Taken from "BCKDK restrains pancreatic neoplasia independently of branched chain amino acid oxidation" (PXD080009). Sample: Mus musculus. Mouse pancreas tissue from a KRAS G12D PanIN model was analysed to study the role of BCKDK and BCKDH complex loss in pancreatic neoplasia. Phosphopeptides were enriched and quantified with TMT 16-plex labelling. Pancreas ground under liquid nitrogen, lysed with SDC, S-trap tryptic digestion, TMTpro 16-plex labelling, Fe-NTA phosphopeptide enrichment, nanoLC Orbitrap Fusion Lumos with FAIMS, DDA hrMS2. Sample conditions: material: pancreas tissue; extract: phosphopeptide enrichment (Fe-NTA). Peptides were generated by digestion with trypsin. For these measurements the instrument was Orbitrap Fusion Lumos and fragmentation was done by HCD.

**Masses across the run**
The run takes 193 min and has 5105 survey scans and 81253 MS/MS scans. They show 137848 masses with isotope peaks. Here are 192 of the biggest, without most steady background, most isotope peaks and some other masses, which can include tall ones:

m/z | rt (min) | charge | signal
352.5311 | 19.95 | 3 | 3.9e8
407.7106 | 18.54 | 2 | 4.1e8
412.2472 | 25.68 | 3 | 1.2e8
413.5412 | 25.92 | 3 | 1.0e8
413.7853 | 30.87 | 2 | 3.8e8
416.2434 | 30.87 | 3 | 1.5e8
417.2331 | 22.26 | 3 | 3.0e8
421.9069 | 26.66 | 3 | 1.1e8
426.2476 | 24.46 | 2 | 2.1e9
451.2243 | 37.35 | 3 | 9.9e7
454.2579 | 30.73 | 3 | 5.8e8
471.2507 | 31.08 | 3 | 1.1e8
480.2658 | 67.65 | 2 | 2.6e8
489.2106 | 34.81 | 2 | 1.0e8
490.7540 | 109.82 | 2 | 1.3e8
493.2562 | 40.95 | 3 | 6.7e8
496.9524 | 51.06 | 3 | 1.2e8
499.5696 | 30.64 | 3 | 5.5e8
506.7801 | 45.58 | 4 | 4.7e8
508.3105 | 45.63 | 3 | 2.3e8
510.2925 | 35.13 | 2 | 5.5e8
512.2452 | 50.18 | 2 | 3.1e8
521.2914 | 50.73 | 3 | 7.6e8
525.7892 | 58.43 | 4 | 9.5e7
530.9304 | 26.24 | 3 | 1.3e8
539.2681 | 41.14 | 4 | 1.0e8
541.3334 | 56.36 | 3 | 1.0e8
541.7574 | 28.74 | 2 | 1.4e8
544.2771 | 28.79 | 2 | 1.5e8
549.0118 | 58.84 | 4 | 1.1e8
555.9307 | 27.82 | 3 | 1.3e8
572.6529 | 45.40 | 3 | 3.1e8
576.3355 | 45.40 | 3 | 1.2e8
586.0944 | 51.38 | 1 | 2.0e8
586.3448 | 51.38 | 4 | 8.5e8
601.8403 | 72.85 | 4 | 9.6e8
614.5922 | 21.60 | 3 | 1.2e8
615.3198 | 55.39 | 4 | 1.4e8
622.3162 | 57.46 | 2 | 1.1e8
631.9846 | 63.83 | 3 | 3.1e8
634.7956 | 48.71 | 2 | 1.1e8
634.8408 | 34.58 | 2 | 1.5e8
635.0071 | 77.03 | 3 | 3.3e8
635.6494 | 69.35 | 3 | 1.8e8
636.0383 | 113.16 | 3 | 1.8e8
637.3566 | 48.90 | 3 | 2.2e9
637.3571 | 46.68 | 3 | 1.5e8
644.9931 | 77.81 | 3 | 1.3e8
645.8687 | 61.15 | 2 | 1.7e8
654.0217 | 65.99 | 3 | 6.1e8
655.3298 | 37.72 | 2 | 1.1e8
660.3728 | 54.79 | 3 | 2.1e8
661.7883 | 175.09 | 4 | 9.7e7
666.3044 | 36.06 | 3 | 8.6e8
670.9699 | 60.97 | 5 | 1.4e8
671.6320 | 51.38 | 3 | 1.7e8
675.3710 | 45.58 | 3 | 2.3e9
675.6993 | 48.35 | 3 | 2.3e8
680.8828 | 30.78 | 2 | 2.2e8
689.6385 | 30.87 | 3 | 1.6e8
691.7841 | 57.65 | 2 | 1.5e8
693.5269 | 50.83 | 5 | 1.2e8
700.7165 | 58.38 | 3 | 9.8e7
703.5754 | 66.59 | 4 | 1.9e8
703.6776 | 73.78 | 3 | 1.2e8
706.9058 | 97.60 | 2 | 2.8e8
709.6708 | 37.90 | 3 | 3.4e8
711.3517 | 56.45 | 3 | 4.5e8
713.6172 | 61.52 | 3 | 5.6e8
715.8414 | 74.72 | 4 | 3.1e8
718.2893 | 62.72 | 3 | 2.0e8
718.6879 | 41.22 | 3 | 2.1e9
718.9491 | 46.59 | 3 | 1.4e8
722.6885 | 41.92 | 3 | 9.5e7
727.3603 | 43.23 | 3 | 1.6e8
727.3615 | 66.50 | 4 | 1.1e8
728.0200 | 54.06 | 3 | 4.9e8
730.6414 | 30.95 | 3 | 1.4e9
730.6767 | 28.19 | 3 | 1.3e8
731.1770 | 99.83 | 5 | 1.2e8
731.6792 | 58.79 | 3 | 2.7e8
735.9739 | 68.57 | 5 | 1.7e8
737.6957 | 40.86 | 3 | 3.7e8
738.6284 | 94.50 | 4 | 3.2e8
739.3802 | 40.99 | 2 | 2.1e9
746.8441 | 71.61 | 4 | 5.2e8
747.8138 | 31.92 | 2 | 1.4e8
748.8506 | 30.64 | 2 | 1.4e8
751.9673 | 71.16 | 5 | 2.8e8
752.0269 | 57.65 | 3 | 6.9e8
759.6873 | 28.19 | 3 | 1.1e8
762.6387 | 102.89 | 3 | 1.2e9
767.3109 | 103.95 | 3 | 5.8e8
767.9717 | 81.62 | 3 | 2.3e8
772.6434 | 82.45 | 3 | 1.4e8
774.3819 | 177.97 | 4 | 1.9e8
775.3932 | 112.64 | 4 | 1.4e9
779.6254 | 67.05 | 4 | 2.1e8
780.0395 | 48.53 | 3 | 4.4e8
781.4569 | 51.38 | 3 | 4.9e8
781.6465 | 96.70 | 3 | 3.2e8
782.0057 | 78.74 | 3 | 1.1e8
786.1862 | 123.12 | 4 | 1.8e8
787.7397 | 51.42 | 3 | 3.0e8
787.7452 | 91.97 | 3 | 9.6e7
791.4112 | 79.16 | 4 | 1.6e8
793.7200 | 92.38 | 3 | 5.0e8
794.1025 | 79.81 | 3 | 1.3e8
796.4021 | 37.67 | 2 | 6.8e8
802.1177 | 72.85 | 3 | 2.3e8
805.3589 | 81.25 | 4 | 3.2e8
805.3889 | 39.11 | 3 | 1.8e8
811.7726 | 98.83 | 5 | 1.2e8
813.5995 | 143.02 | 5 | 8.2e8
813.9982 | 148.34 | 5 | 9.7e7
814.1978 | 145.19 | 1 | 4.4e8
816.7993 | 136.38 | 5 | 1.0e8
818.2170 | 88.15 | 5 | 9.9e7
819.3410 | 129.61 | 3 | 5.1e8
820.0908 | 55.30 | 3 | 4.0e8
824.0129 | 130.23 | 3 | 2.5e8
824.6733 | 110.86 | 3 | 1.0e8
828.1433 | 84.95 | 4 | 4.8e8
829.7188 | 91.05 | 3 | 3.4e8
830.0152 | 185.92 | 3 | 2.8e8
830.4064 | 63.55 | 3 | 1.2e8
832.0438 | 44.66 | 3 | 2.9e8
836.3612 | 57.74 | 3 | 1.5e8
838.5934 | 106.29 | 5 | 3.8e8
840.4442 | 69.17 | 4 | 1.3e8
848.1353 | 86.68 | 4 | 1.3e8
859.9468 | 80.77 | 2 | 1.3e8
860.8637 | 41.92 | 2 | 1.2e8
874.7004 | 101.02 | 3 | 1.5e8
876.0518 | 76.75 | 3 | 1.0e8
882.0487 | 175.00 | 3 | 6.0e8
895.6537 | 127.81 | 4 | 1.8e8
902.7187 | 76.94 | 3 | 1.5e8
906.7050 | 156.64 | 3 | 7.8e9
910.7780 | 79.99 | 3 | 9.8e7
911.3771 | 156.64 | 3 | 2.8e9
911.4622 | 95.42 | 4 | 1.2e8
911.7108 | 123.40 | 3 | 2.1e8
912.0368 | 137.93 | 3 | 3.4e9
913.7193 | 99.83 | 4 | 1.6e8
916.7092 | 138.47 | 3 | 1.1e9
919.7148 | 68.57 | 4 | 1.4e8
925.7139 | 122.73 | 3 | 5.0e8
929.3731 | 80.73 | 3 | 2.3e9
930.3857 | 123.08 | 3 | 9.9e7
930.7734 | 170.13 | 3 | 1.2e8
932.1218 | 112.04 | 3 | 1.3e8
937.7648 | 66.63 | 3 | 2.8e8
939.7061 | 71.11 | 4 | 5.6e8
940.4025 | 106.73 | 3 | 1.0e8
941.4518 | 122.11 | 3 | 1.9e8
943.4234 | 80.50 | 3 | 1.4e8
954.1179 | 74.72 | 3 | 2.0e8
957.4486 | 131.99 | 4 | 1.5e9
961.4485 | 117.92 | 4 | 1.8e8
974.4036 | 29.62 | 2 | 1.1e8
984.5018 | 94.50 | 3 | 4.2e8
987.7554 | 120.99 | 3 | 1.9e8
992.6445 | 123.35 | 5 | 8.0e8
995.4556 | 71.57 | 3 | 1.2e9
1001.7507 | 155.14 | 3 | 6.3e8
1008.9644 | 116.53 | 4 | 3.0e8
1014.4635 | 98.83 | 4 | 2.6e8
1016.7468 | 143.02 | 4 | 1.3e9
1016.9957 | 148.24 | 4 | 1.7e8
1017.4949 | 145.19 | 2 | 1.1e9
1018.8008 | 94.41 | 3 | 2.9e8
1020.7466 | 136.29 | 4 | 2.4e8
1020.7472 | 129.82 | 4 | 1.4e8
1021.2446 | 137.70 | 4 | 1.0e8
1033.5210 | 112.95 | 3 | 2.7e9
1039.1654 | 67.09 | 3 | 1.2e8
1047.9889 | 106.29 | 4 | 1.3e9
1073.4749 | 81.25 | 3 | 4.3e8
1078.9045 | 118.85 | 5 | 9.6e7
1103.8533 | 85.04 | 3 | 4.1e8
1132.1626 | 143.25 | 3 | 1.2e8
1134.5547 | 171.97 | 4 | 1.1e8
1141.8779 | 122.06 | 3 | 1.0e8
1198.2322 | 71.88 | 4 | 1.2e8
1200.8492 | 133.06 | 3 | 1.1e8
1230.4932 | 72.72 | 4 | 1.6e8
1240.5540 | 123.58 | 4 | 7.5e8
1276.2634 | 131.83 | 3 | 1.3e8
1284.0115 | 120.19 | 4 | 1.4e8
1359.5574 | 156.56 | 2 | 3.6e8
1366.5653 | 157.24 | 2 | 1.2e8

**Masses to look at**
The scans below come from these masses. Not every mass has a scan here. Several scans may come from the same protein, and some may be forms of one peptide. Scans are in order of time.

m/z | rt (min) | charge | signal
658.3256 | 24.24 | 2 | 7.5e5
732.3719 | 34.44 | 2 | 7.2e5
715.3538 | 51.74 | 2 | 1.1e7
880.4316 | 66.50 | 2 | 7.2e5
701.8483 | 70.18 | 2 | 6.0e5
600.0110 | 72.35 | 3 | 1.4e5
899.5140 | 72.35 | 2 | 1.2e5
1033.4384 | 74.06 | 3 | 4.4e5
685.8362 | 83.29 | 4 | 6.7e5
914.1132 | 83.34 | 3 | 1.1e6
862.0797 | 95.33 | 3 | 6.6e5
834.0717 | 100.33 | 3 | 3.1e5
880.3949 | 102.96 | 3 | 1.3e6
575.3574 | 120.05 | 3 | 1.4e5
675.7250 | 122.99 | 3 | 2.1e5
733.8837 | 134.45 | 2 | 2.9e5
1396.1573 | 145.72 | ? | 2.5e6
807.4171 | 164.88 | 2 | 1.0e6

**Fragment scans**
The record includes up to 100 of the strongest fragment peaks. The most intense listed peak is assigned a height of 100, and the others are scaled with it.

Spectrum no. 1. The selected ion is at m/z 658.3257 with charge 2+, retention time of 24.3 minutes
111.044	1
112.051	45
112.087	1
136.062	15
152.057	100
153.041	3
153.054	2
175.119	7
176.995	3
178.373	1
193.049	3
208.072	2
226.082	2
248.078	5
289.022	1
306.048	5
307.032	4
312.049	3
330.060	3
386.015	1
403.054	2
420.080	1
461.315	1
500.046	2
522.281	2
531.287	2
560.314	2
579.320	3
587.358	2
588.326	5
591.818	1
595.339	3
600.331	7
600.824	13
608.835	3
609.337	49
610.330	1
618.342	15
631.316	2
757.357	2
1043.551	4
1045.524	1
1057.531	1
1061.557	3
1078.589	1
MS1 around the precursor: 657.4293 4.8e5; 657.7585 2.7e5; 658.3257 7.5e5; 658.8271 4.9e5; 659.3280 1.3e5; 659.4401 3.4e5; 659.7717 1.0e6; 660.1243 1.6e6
Fragment ions:
175.119,y1
631.316,y7
461.315,b1
757.357,y9-H3PO4
587.358,b3-H3PO4
1043.551,b9-H3PO4
522.281,b9-H3PO4^2
609.337,parent-H3PO4^2
112.087,Imm-R-NH3
ID: [TMTpro]-RGS[Phospho]AGGVGDR, probability 0.90

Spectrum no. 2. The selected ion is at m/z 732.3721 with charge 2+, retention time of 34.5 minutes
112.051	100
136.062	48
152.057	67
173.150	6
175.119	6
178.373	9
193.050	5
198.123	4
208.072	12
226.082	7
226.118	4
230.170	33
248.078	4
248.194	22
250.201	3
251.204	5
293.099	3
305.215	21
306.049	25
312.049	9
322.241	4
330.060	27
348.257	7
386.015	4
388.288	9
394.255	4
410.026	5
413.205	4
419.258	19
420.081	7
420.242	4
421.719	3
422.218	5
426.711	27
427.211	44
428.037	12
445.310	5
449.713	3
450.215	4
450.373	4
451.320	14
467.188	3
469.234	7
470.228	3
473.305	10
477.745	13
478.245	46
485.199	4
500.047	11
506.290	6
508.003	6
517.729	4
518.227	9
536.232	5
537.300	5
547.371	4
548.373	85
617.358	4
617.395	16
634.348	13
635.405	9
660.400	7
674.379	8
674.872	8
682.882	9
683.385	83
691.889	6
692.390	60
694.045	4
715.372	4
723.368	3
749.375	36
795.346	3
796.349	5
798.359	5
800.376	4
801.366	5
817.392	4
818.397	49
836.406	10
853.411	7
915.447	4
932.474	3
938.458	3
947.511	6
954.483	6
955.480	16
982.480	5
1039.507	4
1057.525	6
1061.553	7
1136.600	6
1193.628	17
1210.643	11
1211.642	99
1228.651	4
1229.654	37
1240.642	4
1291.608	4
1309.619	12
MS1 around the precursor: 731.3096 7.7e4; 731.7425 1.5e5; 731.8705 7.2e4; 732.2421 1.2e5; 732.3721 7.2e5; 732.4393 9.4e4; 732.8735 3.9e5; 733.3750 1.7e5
Fragment ions:
451.320,y1
548.373,y2
715.372,y3
422.218,y4^2
419.258,b1
506.290,b2
749.375,b4
617.395,y3-H3PO4
947.511,y6-H3PO4
818.397,b5-H3PO4
915.447,b6-H3PO4
683.385,parent-H3PO4^2
723.368,parent-H2O^2
305.215,tag ion
ID: [TMTpro]-NSDQS[Phospho]PK[TMTpro], probability 0.99

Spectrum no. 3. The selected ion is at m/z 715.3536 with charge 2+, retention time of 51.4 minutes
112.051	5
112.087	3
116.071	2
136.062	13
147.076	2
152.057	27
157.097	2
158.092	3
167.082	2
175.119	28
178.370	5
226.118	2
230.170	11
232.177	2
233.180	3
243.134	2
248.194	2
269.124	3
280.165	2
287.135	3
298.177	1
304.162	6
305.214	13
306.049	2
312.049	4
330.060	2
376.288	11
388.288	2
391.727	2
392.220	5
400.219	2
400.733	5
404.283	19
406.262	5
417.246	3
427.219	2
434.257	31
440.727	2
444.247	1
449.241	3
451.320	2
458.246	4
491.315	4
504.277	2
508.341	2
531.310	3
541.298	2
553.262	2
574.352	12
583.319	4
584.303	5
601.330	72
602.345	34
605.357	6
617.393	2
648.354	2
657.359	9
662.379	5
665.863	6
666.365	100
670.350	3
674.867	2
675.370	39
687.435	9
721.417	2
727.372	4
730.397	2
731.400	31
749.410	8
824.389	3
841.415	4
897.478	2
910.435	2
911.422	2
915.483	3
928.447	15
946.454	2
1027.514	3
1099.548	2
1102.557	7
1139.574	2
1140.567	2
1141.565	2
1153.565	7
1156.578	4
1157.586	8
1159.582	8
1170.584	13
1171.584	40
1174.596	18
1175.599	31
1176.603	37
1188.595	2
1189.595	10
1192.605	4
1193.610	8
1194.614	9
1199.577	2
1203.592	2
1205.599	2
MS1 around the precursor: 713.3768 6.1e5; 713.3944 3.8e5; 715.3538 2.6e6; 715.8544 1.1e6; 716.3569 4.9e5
Fragment ions:
175.119,y1
304.162,y2
417.246,y3
504.277,y4
601.330,y5
404.283,b1
491.315,b2
605.357,b3
662.379,b4
158.092,y1-NH3
287.135,y2-NH3
400.219,y3-NH3
583.319,y5-H2O
584.303,y5-NH3
670.350,y6-H3PO4
727.372,y7-H3PO4
841.415,y8-H3PO4
928.447,y9-H3PO4
731.400,b5-H3PO4
915.483,b7-H3PO4
376.288,a1
666.365,parent-H3PO4^2
280.165,int. PSL-H2O
298.177,int. PSL
427.219,int. PSLE
112.087,Imm-R-NH3
305.214,tag ion
ID: [TMTpro]-VSNGS[Phospho]PSLER, probability 0.99

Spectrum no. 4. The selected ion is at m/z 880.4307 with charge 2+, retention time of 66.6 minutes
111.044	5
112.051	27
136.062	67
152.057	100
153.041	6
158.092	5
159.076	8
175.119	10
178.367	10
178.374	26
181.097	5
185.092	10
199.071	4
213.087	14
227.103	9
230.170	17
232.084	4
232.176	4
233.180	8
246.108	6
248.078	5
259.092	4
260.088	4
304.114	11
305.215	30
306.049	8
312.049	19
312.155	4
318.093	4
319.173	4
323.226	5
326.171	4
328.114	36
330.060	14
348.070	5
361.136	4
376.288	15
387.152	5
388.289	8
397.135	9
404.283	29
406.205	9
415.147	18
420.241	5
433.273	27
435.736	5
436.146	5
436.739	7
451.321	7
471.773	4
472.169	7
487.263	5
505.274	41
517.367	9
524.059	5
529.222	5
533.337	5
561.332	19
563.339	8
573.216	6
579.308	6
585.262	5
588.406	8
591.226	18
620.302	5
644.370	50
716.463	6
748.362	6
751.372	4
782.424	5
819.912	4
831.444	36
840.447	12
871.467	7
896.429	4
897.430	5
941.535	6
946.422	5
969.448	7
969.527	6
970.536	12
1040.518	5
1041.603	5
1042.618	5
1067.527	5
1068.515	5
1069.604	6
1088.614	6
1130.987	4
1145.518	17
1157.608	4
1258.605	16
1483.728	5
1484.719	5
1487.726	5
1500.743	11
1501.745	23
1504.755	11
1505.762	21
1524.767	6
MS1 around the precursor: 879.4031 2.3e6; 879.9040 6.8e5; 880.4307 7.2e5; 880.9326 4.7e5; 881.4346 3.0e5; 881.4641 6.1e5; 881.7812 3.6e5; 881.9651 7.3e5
Fragment ions:
175.119,y1
319.173,y3
406.205,y4
505.274,y5
620.302,y6
748.362,y7
404.283,b1
517.367,b2
588.406,b3
716.463,b4
158.092,y1-NH3
487.263,y5-H2O
946.422,y9-H3PO4
1145.518,y11-H3PO4
1258.605,y12-H3PO4
1157.608,b8-H3PO4
376.288,a1
831.444,parent-H3PO4^2
305.215,tag ion
ID: [TMTpro]-VLAQES[Phospho]QDVSGSR, probability 0.99

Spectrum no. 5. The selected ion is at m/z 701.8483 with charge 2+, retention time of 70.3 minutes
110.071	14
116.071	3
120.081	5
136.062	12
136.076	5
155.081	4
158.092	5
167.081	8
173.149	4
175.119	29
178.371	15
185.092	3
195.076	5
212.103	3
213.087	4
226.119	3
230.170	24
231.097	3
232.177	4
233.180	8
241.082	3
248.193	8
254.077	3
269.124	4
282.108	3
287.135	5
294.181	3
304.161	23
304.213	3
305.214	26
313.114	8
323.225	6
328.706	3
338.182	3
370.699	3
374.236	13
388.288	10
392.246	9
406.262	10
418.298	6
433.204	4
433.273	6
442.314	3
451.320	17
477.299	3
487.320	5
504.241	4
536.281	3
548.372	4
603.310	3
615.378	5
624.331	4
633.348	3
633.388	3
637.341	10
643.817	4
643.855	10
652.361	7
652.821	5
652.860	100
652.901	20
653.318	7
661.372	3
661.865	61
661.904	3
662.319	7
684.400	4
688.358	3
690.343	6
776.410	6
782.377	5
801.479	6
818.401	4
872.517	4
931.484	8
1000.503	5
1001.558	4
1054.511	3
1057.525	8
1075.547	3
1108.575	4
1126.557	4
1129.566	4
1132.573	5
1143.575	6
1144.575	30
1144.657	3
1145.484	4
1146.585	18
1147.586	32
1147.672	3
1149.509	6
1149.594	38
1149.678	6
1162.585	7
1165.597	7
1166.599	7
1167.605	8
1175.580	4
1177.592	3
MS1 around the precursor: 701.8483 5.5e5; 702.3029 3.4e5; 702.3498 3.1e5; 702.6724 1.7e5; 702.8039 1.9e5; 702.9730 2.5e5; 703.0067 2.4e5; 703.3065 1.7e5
Fragment ions:
175.119,y1
304.161,y2
433.204,y3
504.241,y4
603.310,y5
690.343,y6
818.401,y7
931.484,y8
158.092,y1-NH3
287.135,y2-NH3
487.320,b2-H3PO4
615.378,b3-H3PO4
782.377,b4-H2O
801.479,b5-H3PO4
872.517,b6-H3PO4
1001.558,b7-H3PO4
652.860,parent-H3PO4^2
305.214,tag ion
ID: [TMTpro]-S[Phospho]LQSVAEER, probability 0.99

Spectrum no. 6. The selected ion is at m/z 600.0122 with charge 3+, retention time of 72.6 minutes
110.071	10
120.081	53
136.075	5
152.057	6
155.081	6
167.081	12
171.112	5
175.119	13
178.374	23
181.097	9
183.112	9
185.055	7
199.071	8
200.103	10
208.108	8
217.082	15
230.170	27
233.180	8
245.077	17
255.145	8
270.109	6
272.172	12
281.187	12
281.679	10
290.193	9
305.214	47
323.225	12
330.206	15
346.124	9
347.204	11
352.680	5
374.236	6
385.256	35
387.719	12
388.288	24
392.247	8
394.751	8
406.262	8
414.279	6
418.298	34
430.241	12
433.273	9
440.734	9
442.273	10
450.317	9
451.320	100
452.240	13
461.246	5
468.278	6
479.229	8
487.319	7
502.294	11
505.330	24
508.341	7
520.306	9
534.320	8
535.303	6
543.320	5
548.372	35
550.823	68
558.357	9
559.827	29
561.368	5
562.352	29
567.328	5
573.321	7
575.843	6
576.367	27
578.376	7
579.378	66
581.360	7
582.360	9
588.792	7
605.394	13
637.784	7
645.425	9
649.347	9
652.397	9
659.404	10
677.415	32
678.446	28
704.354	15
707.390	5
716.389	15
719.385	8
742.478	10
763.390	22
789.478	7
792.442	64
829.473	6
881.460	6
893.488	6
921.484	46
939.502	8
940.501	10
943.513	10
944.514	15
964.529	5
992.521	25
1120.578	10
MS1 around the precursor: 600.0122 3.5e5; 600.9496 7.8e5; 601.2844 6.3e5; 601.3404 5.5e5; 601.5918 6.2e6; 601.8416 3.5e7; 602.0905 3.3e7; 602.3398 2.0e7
Fragment ions:
451.320,y1
579.378,y2
290.193,y2^2
678.446,y3
418.298,b1
505.330,b2
576.367,b3
677.415,b4
792.442,b5
921.484,b6
992.521,b7
1120.578,b8
561.368,y2-H2O
562.352,y2-NH3
281.679,y2-NH3^2
789.478,y4-NH3
487.319,b2-H2O
558.357,b3-H2O
659.404,b4-H2O
548.372,a3
893.488,a6
964.529,a7
346.124,int. TDE
305.214,tag ion
ID: [TMTpro]-ISATDEAQVQK[TMTpro], probability 0.99

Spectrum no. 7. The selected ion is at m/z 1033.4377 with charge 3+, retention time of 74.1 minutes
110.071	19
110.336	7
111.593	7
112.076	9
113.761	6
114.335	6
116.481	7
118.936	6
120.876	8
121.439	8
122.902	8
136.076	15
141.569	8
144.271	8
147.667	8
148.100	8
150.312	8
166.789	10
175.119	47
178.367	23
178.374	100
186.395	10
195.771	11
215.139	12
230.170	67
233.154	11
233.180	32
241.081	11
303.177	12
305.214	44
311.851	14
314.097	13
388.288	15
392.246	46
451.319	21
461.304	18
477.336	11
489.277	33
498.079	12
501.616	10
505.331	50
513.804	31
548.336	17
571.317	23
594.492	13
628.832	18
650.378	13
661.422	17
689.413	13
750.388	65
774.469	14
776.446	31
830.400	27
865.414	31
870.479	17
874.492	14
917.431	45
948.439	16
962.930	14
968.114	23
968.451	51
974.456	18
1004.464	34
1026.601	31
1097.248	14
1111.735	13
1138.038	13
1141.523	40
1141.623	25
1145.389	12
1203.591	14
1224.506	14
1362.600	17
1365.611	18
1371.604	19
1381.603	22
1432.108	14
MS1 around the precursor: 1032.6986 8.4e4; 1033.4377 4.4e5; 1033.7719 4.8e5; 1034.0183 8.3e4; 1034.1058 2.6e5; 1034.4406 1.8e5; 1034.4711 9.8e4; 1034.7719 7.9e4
Fragment ions: nothing assigned
ID: none found

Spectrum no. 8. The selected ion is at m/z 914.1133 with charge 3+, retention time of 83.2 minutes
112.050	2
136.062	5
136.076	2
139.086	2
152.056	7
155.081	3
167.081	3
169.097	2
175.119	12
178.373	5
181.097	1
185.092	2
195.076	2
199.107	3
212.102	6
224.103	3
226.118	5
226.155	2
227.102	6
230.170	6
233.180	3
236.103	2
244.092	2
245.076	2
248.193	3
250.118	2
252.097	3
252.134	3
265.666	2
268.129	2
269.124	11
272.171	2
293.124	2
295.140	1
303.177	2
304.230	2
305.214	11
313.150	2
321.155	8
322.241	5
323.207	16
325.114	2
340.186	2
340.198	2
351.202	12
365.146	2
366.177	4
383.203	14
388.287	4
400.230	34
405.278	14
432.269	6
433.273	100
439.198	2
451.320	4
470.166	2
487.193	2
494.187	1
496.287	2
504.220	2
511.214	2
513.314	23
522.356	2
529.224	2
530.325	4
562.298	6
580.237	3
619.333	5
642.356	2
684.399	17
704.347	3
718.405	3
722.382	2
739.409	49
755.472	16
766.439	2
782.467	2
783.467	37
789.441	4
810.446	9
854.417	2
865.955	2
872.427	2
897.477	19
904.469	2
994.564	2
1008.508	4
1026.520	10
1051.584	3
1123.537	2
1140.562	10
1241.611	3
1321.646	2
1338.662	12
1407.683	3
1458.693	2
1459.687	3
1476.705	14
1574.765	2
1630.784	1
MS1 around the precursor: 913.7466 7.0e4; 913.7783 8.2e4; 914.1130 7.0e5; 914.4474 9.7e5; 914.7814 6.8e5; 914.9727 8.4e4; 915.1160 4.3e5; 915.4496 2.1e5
Fragment ions:
175.119,y1
303.177,y2
400.230,y3
513.314,y4
642.356,y5
739.409,y6
810.446,y7
897.477,y8
1026.520,y9
1140.562,y10
1241.611,y11
1338.662,y12
433.273,b1
530.325,b2
684.399,b4
783.467,b5
994.564,b7
1051.584,b8
383.203,y3-NH3
496.287,y4-NH3
722.382,y6-NH3
1008.508,y9-H2O
1123.537,y10-NH3
1321.646,y12-NH3
1407.683,y13-H3PO4
704.347,y13-H3PO4^2
766.439,b5-NH3
405.278,a1
755.472,a5
155.081,int. PG
167.081,int. PS-H2O
169.097,int. AP
181.097,int. PT-H2O
185.092,int. PS
199.107,int. PT
212.102,int. PN
226.118,int. PQ
227.102,int. PE
244.092,int. NE
252.134,int. PPG
269.124,int. PNG
295.140,int. PTN-H2O
313.150,int. PTN
340.186,int. PEL
351.202,int. PPGV
366.177,int. PNGP
529.224,int. PTNES
562.298,int. PPGVPN
305.214,tag ion
ID: [TMTpro]-QPPGVPNGPSS[Phospho]PTNESAPELPQR, probability 0.95

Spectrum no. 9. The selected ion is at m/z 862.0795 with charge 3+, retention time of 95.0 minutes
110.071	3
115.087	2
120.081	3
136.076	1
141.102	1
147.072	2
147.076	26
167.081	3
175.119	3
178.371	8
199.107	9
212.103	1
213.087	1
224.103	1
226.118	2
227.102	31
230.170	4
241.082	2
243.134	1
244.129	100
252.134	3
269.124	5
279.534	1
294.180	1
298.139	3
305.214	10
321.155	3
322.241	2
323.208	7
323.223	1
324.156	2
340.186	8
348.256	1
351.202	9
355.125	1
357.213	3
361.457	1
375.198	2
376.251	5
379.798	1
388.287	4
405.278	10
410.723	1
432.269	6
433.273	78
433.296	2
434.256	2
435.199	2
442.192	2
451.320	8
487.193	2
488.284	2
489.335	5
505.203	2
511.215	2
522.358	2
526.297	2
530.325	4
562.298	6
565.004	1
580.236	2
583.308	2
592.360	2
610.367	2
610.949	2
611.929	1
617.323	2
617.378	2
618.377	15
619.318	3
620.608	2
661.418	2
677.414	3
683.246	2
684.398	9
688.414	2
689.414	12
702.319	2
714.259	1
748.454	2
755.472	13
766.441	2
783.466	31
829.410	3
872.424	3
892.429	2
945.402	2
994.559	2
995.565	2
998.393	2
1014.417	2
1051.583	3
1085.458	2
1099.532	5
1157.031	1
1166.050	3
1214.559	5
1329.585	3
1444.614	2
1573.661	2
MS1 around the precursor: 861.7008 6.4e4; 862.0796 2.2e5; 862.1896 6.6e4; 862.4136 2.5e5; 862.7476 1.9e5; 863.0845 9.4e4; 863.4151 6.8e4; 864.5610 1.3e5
Against scan 8, the neutral mass is about 156.10 Da lighter. The peaks in common include scan 8's b1, b2, b4, b5, b7 and b8. Shifted by that mass: that scan's y2 to 147.076 (y1 here), y3 to 244.129 (y2 here), y4 to 357.213 (y3 here), y6 to 583.308 (y5 here).
Fragment ions:
147.076,y1
244.129,y2
357.213,y3
583.308,y5
433.273,b1
530.325,b2
684.398,b4
783.466,b5
994.559,b7
1051.583,b8
226.118,y2-H2O
227.102,y2-NH3
340.186,y3-NH3
766.441,b5-NH3
405.278,a1
755.472,a5
199.107,int. PT
212.103,int. PN
243.134,int. EL
252.134,int. PPG
269.124,int. PNG
298.139,int. APE
351.202,int. PPGV
442.192,int. PTNE
562.298,int. PPGVPN
305.214,tag ion
995.565,b7+i
ID: [TMTpro]-QPPGVPNGPSS[Phospho]PTNESAPELPQ, probability 0.60 or [TMTpro]-QPPGVPNGPSSPTNES[Phospho]APELPQ, probability 0.20 or [TMTpro]-QPPGVPNGPS[Phospho]SPTNESAPELPQ, probability 0.05

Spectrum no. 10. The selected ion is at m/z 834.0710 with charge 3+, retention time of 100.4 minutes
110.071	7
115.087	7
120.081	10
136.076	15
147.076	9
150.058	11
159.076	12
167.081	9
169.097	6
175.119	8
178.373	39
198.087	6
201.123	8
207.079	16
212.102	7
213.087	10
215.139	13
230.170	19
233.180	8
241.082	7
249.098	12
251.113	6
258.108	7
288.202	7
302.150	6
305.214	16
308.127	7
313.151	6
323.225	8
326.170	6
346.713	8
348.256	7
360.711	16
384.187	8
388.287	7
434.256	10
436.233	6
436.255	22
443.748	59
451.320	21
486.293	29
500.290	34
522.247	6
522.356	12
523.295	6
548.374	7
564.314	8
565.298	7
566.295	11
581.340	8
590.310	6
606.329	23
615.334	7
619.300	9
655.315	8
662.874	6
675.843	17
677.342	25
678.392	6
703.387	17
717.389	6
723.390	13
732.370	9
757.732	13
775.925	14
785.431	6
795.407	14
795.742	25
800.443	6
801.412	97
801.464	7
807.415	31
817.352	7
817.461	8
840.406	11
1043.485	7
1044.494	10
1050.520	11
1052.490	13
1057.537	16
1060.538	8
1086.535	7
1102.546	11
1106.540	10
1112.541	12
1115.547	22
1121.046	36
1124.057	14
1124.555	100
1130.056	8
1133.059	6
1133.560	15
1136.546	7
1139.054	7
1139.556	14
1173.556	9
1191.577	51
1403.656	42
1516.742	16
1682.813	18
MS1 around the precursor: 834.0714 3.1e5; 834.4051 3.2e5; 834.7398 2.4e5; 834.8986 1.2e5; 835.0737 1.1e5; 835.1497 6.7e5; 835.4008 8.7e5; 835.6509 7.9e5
Fragment ions:
150.058,y1
207.079,y2
308.127,y3
1191.577,y12
1403.656,y14
1516.742,y15
436.255,b1
564.314,b2
360.711,b3^2
817.461,b4
655.315,b8^2
817.352,y9-H2O
1173.556,y12-H2O
1682.813,y17-H3PO4
703.387,b3-NH3
800.443,b4-NH3
443.748,b5-H3PO4^2
500.290,b6-H3PO4^2
606.329,b8-H3PO4^2
662.874,b9-H3PO4^2
1139.054,b18-NH3^2
801.412,parent-H3PO4^3
313.151,int. PNT
326.170,int. LPD
384.187,int. PNTA
305.214,tag ion
1139.556,b18-NH3^2+i
ID: [TMTpro]-MQRPS[Phospho]LPDLSRPNTASGTGM, probability 0.99

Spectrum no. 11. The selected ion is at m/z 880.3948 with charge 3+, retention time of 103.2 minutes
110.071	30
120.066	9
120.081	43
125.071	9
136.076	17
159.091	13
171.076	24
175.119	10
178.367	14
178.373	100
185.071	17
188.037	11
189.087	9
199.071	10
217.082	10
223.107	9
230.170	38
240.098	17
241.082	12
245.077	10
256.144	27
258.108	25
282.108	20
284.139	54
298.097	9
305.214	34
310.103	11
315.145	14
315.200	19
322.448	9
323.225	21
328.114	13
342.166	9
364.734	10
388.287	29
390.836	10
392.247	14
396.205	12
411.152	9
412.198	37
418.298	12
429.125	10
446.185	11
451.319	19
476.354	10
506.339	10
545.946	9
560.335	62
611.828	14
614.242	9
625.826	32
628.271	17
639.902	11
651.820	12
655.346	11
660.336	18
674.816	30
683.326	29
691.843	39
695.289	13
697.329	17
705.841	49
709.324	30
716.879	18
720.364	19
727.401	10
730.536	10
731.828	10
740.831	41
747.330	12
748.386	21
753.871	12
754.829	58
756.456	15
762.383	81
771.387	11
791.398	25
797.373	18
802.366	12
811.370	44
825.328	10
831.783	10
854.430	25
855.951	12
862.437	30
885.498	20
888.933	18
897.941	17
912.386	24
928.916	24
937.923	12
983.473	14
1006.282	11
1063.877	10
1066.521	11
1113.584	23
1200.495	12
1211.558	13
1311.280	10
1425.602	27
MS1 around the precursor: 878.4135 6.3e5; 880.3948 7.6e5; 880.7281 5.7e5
Fragment ions:
175.119,y1
912.386,y7
1200.495,y10
1425.602,y13
720.364,b3
791.398,b4
862.437,b5
1066.521,b7
120.081,Imm-F
136.076,Imm-Y
159.091,Imm-W
305.214,tag ion
ID: [TMTpro]-NWDAAFGM[Oxidation]PGASSNPC[Carbamidomethyl]SETYR selected as M+1, probability 0.55

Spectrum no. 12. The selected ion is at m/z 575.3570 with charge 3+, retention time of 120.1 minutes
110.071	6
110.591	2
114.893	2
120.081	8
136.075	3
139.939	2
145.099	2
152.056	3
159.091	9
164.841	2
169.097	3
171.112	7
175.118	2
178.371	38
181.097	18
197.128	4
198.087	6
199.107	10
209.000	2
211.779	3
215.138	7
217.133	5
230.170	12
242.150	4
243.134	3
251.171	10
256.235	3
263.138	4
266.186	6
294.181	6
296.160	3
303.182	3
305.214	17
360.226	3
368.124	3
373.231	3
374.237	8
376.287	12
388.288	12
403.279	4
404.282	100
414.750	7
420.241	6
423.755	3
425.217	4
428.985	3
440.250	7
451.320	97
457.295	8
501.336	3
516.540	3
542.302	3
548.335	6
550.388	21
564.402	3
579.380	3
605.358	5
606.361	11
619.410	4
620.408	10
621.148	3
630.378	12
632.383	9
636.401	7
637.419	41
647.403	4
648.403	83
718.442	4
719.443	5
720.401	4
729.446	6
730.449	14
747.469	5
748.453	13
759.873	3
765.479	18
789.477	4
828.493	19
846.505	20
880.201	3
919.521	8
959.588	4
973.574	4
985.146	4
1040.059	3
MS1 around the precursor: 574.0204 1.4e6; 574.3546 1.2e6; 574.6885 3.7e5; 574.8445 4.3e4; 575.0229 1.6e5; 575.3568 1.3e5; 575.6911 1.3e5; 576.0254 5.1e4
Fragment ions:
451.320,y1
550.388,y2
637.419,y3
765.479,y4
404.282,b1
501.336,b2
648.403,b3
846.505,b5
959.588,b6
619.410,y3-H2O
747.469,y4-H2O
748.453,y4-NH3
374.237,y4-H2O^2
828.493,b5-H2O
376.287,a1
620.408,a3
171.112,int. PT-CO
181.097,int. PT-H2O
197.128,int. TI-H2O
199.107,int. PT
215.138,int. TI
242.150,int. IQ
440.250,int. PTIQ
120.081,Imm-F
305.214,tag ion
ID: [TMTpro]-VPFPTIQSVK[TMTpro], probability 0.99

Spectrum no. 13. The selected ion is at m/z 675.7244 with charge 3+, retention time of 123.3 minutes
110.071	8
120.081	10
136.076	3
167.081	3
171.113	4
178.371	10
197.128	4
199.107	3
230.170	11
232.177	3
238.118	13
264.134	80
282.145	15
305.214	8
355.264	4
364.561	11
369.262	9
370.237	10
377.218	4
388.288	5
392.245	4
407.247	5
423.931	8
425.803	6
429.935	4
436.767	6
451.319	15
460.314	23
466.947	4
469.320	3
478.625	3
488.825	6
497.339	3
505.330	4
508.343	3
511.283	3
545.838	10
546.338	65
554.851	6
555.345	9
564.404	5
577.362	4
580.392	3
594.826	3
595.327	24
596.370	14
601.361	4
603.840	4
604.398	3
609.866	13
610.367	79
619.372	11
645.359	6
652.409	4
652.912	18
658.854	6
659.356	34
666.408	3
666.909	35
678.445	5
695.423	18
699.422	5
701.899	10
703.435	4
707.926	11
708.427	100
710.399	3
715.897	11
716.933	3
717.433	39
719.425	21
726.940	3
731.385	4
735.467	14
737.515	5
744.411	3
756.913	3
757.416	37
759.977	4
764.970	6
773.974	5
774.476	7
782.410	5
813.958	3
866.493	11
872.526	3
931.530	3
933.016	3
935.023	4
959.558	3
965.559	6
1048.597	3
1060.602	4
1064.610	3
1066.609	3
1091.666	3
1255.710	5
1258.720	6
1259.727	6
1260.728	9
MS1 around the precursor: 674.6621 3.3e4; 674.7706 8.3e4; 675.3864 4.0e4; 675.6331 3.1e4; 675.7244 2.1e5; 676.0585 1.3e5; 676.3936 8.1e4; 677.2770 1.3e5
Fragment ions:
451.319,y1
564.404,y2
678.445,y3
735.467,y4
872.526,y5
436.767,y5^2
959.558,y6
1060.602,y7
392.245,b1
505.330,b2
604.398,b3
719.425,b4
866.493,b5
965.559,b6
1066.609,b7
731.385,b11^2
645.359,y9-NH3^2
1048.597,b7-H2O
110.071,Imm-H
120.081,Imm-F
305.214,tag ion
ID: [TMTpro]-SIVDFVTSHGNIK[TMTpro], probability 0.90

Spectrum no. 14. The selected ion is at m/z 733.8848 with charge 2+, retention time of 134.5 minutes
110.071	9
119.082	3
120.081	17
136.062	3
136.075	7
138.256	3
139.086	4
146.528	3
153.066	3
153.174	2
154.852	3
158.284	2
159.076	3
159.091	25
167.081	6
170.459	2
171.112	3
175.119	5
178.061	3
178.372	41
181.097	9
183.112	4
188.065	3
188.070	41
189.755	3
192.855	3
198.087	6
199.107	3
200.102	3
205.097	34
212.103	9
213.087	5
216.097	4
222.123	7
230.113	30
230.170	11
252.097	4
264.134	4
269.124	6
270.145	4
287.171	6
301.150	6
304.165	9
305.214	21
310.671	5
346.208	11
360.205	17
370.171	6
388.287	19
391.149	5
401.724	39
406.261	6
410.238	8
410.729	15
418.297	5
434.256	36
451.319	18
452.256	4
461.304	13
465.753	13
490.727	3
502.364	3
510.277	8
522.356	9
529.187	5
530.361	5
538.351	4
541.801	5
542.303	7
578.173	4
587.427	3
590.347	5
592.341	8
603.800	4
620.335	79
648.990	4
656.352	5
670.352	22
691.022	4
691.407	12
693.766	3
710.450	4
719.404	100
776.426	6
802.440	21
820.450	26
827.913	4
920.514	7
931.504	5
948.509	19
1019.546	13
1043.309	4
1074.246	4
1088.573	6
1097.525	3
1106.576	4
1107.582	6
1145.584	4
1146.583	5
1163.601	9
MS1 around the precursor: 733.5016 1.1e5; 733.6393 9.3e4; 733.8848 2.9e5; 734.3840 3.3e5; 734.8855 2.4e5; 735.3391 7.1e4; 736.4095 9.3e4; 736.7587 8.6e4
Fragment ions:
205.097,y1
304.165,y2
434.256,b1
620.335,b2
719.404,b3
820.450,b4
948.509,b5
1019.546,b6
1106.576,b7
1163.601,b8
802.440,b4-H2O
1088.573,b7-H2O
1145.584,b8-H2O
406.261,a1
592.341,a2
691.407,a3
920.514,a5
198.087,int. ASG-H2O
216.097,int. ASG
301.150,int. TQA
159.091,Imm-W
305.214,tag ion
1107.582,b7+i
ID: [TMTpro]-EWVTQASGVW, probability 0.99

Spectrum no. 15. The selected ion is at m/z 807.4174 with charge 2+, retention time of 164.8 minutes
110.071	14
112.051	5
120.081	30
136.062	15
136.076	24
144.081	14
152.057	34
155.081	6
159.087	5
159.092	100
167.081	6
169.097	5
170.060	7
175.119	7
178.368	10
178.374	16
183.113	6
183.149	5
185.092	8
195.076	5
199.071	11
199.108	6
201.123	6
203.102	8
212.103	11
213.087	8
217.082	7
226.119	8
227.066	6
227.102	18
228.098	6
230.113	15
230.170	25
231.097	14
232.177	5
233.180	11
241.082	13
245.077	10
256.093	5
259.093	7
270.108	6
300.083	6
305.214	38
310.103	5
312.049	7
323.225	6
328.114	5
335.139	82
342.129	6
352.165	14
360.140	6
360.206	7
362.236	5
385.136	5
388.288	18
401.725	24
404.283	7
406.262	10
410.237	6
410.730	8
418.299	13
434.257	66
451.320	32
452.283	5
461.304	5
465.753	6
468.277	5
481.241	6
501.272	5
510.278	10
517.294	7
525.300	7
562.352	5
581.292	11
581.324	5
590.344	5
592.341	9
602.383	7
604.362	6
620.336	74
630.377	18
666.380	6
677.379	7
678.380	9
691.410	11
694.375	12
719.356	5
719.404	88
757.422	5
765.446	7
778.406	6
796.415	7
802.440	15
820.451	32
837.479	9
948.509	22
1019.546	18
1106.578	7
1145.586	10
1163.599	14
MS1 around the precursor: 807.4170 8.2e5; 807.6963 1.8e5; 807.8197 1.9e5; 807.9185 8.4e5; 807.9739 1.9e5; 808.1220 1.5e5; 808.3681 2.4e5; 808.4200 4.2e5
Against scan 14, the neutral mass is about 147.07 Da heavier. Recurring here: scan 14's b1, b2, b3, b4, b5, b6, b7 and b8. Moved by the same mass: that scan's y1 to 352.165 (y2 here).
Fragment ions:
352.165,y2
434.257,b1
620.336,b2
719.404,b3
820.451,b4
948.509,b5
1019.546,b6
1106.578,b7
1163.599,b8
802.440,b4-H2O
1145.586,b8-H2O
406.262,a1
592.341,a2
691.410,a3
120.081,Imm-F
159.092,Imm-W
305.214,tag ion
ID: [TMTpro]-EWVTQASGVWF, probability 0.99

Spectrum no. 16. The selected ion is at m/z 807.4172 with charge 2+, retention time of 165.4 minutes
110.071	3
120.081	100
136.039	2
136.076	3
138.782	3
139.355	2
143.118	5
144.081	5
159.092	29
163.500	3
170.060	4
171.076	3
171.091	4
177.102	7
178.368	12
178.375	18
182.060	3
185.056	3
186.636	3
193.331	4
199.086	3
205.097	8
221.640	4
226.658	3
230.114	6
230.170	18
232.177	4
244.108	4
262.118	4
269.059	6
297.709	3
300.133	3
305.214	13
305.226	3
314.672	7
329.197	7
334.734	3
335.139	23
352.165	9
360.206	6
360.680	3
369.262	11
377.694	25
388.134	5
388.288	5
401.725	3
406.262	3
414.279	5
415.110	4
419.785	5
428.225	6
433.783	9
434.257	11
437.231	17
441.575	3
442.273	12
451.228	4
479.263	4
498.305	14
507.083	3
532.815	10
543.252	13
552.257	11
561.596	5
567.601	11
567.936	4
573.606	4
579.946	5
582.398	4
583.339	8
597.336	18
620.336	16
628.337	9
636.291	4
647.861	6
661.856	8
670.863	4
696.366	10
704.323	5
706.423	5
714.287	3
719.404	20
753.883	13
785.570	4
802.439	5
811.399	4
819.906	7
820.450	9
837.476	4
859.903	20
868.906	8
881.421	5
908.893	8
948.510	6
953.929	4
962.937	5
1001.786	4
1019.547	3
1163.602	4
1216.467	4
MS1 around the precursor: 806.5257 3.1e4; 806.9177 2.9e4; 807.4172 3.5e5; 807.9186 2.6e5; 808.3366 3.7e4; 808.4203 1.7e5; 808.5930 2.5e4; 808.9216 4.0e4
Same precursor as scan 15. Shared peaks include that scan's b1, b2, b3, b4, b5, b6, b8 and y2.
Fragment ions:
352.165,y2
434.257,b1
620.336,b2
719.404,b3
820.450,b4
948.510,b5
1019.547,b6
1163.602,b8
802.439,b4-H2O
406.262,a1
120.081,Imm-F
159.092,Imm-W
305.214,tag ion
ID: [TMTpro]-EWVTQASGVWF, probability 0.90

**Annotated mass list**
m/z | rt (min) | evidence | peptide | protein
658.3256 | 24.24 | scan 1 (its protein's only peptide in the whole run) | [TMTpro]-RGS[Phospho]AGGVGDR | Tmed8 (rests on one peptide)
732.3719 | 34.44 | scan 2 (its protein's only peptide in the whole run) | [TMTpro]-NSDQS[Phospho]PK[TMTpro] | Mcf2 (rests on one peptide)
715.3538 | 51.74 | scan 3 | [TMTpro]-VSNGS[Phospho]PSLER | Cdkn1b
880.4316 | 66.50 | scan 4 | [TMTpro]-VLAQES[Phospho]QDVSGSR | Cdkn1b
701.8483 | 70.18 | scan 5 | [TMTpro]-S[Phospho]LQSVAEER | Rpl15
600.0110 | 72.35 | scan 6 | [TMTpro]-ISATDEAQVQK[TMTpro] | Cpa1
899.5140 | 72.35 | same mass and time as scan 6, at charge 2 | [TMTpro]-ISATDEAQVQK[TMTpro] | Cpa1
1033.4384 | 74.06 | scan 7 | no label | -
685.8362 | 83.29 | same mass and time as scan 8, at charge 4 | [TMTpro]-QPPGVPNGPSS[Phospho]PTNESAPELPQR | Wipf2
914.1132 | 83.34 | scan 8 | [TMTpro]-QPPGVPNGPSS[Phospho]PTNESAPELPQR | Wipf2
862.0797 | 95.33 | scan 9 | [TMTpro]-QPPGVPNGPSS[Phospho]PTNESAPELPQ (site uncertain) | Wipf2
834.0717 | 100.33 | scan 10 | [TMTpro]-MQRPS[Phospho]LPDLSRPNTASGTGM | Wipf2
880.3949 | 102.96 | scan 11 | [TMTpro]-NWDAAFGM[Oxidation]PGASSNPC[Carbamidomethyl]SETYR selected as M+1 (uncertain) | Cpa1, if the peptide is right
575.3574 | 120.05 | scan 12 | [TMTpro]-VPFPTIQSVK[TMTpro] | Cpa1
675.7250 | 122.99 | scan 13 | [TMTpro]-SIVDFVTSHGNIK[TMTpro] | Cpa1
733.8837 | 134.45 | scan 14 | [TMTpro]-EWVTQASGVW | Cpa1
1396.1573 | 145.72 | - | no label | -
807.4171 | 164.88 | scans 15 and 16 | [TMTpro]-EWVTQASGVWF | Cpa1

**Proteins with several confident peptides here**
- Scans 3 and 4: 2 peptides of Cyclin-dependent kinase inhibitor 1B (Cdkn1b, P46414). These scans cover residues 6-15 and 101-113 of its 197 residues.
- Scans 6, 12, 13, 14, 15 and 16: 5 peptides of Carboxypeptidase A1 (Cpa1, Q7TPZ8). These scans cover residues 28-38, 67-76, 182-192 and 288-300 of its 419 residues. Scan 11 may belong here too.
- Scans 8, 9 and 10: 3 peptides of WAS/WASL-interacting protein family member 2 (Wipf2, Q6PEV3). These scans cover residues 151-170 and 257-279 of its 440 residues.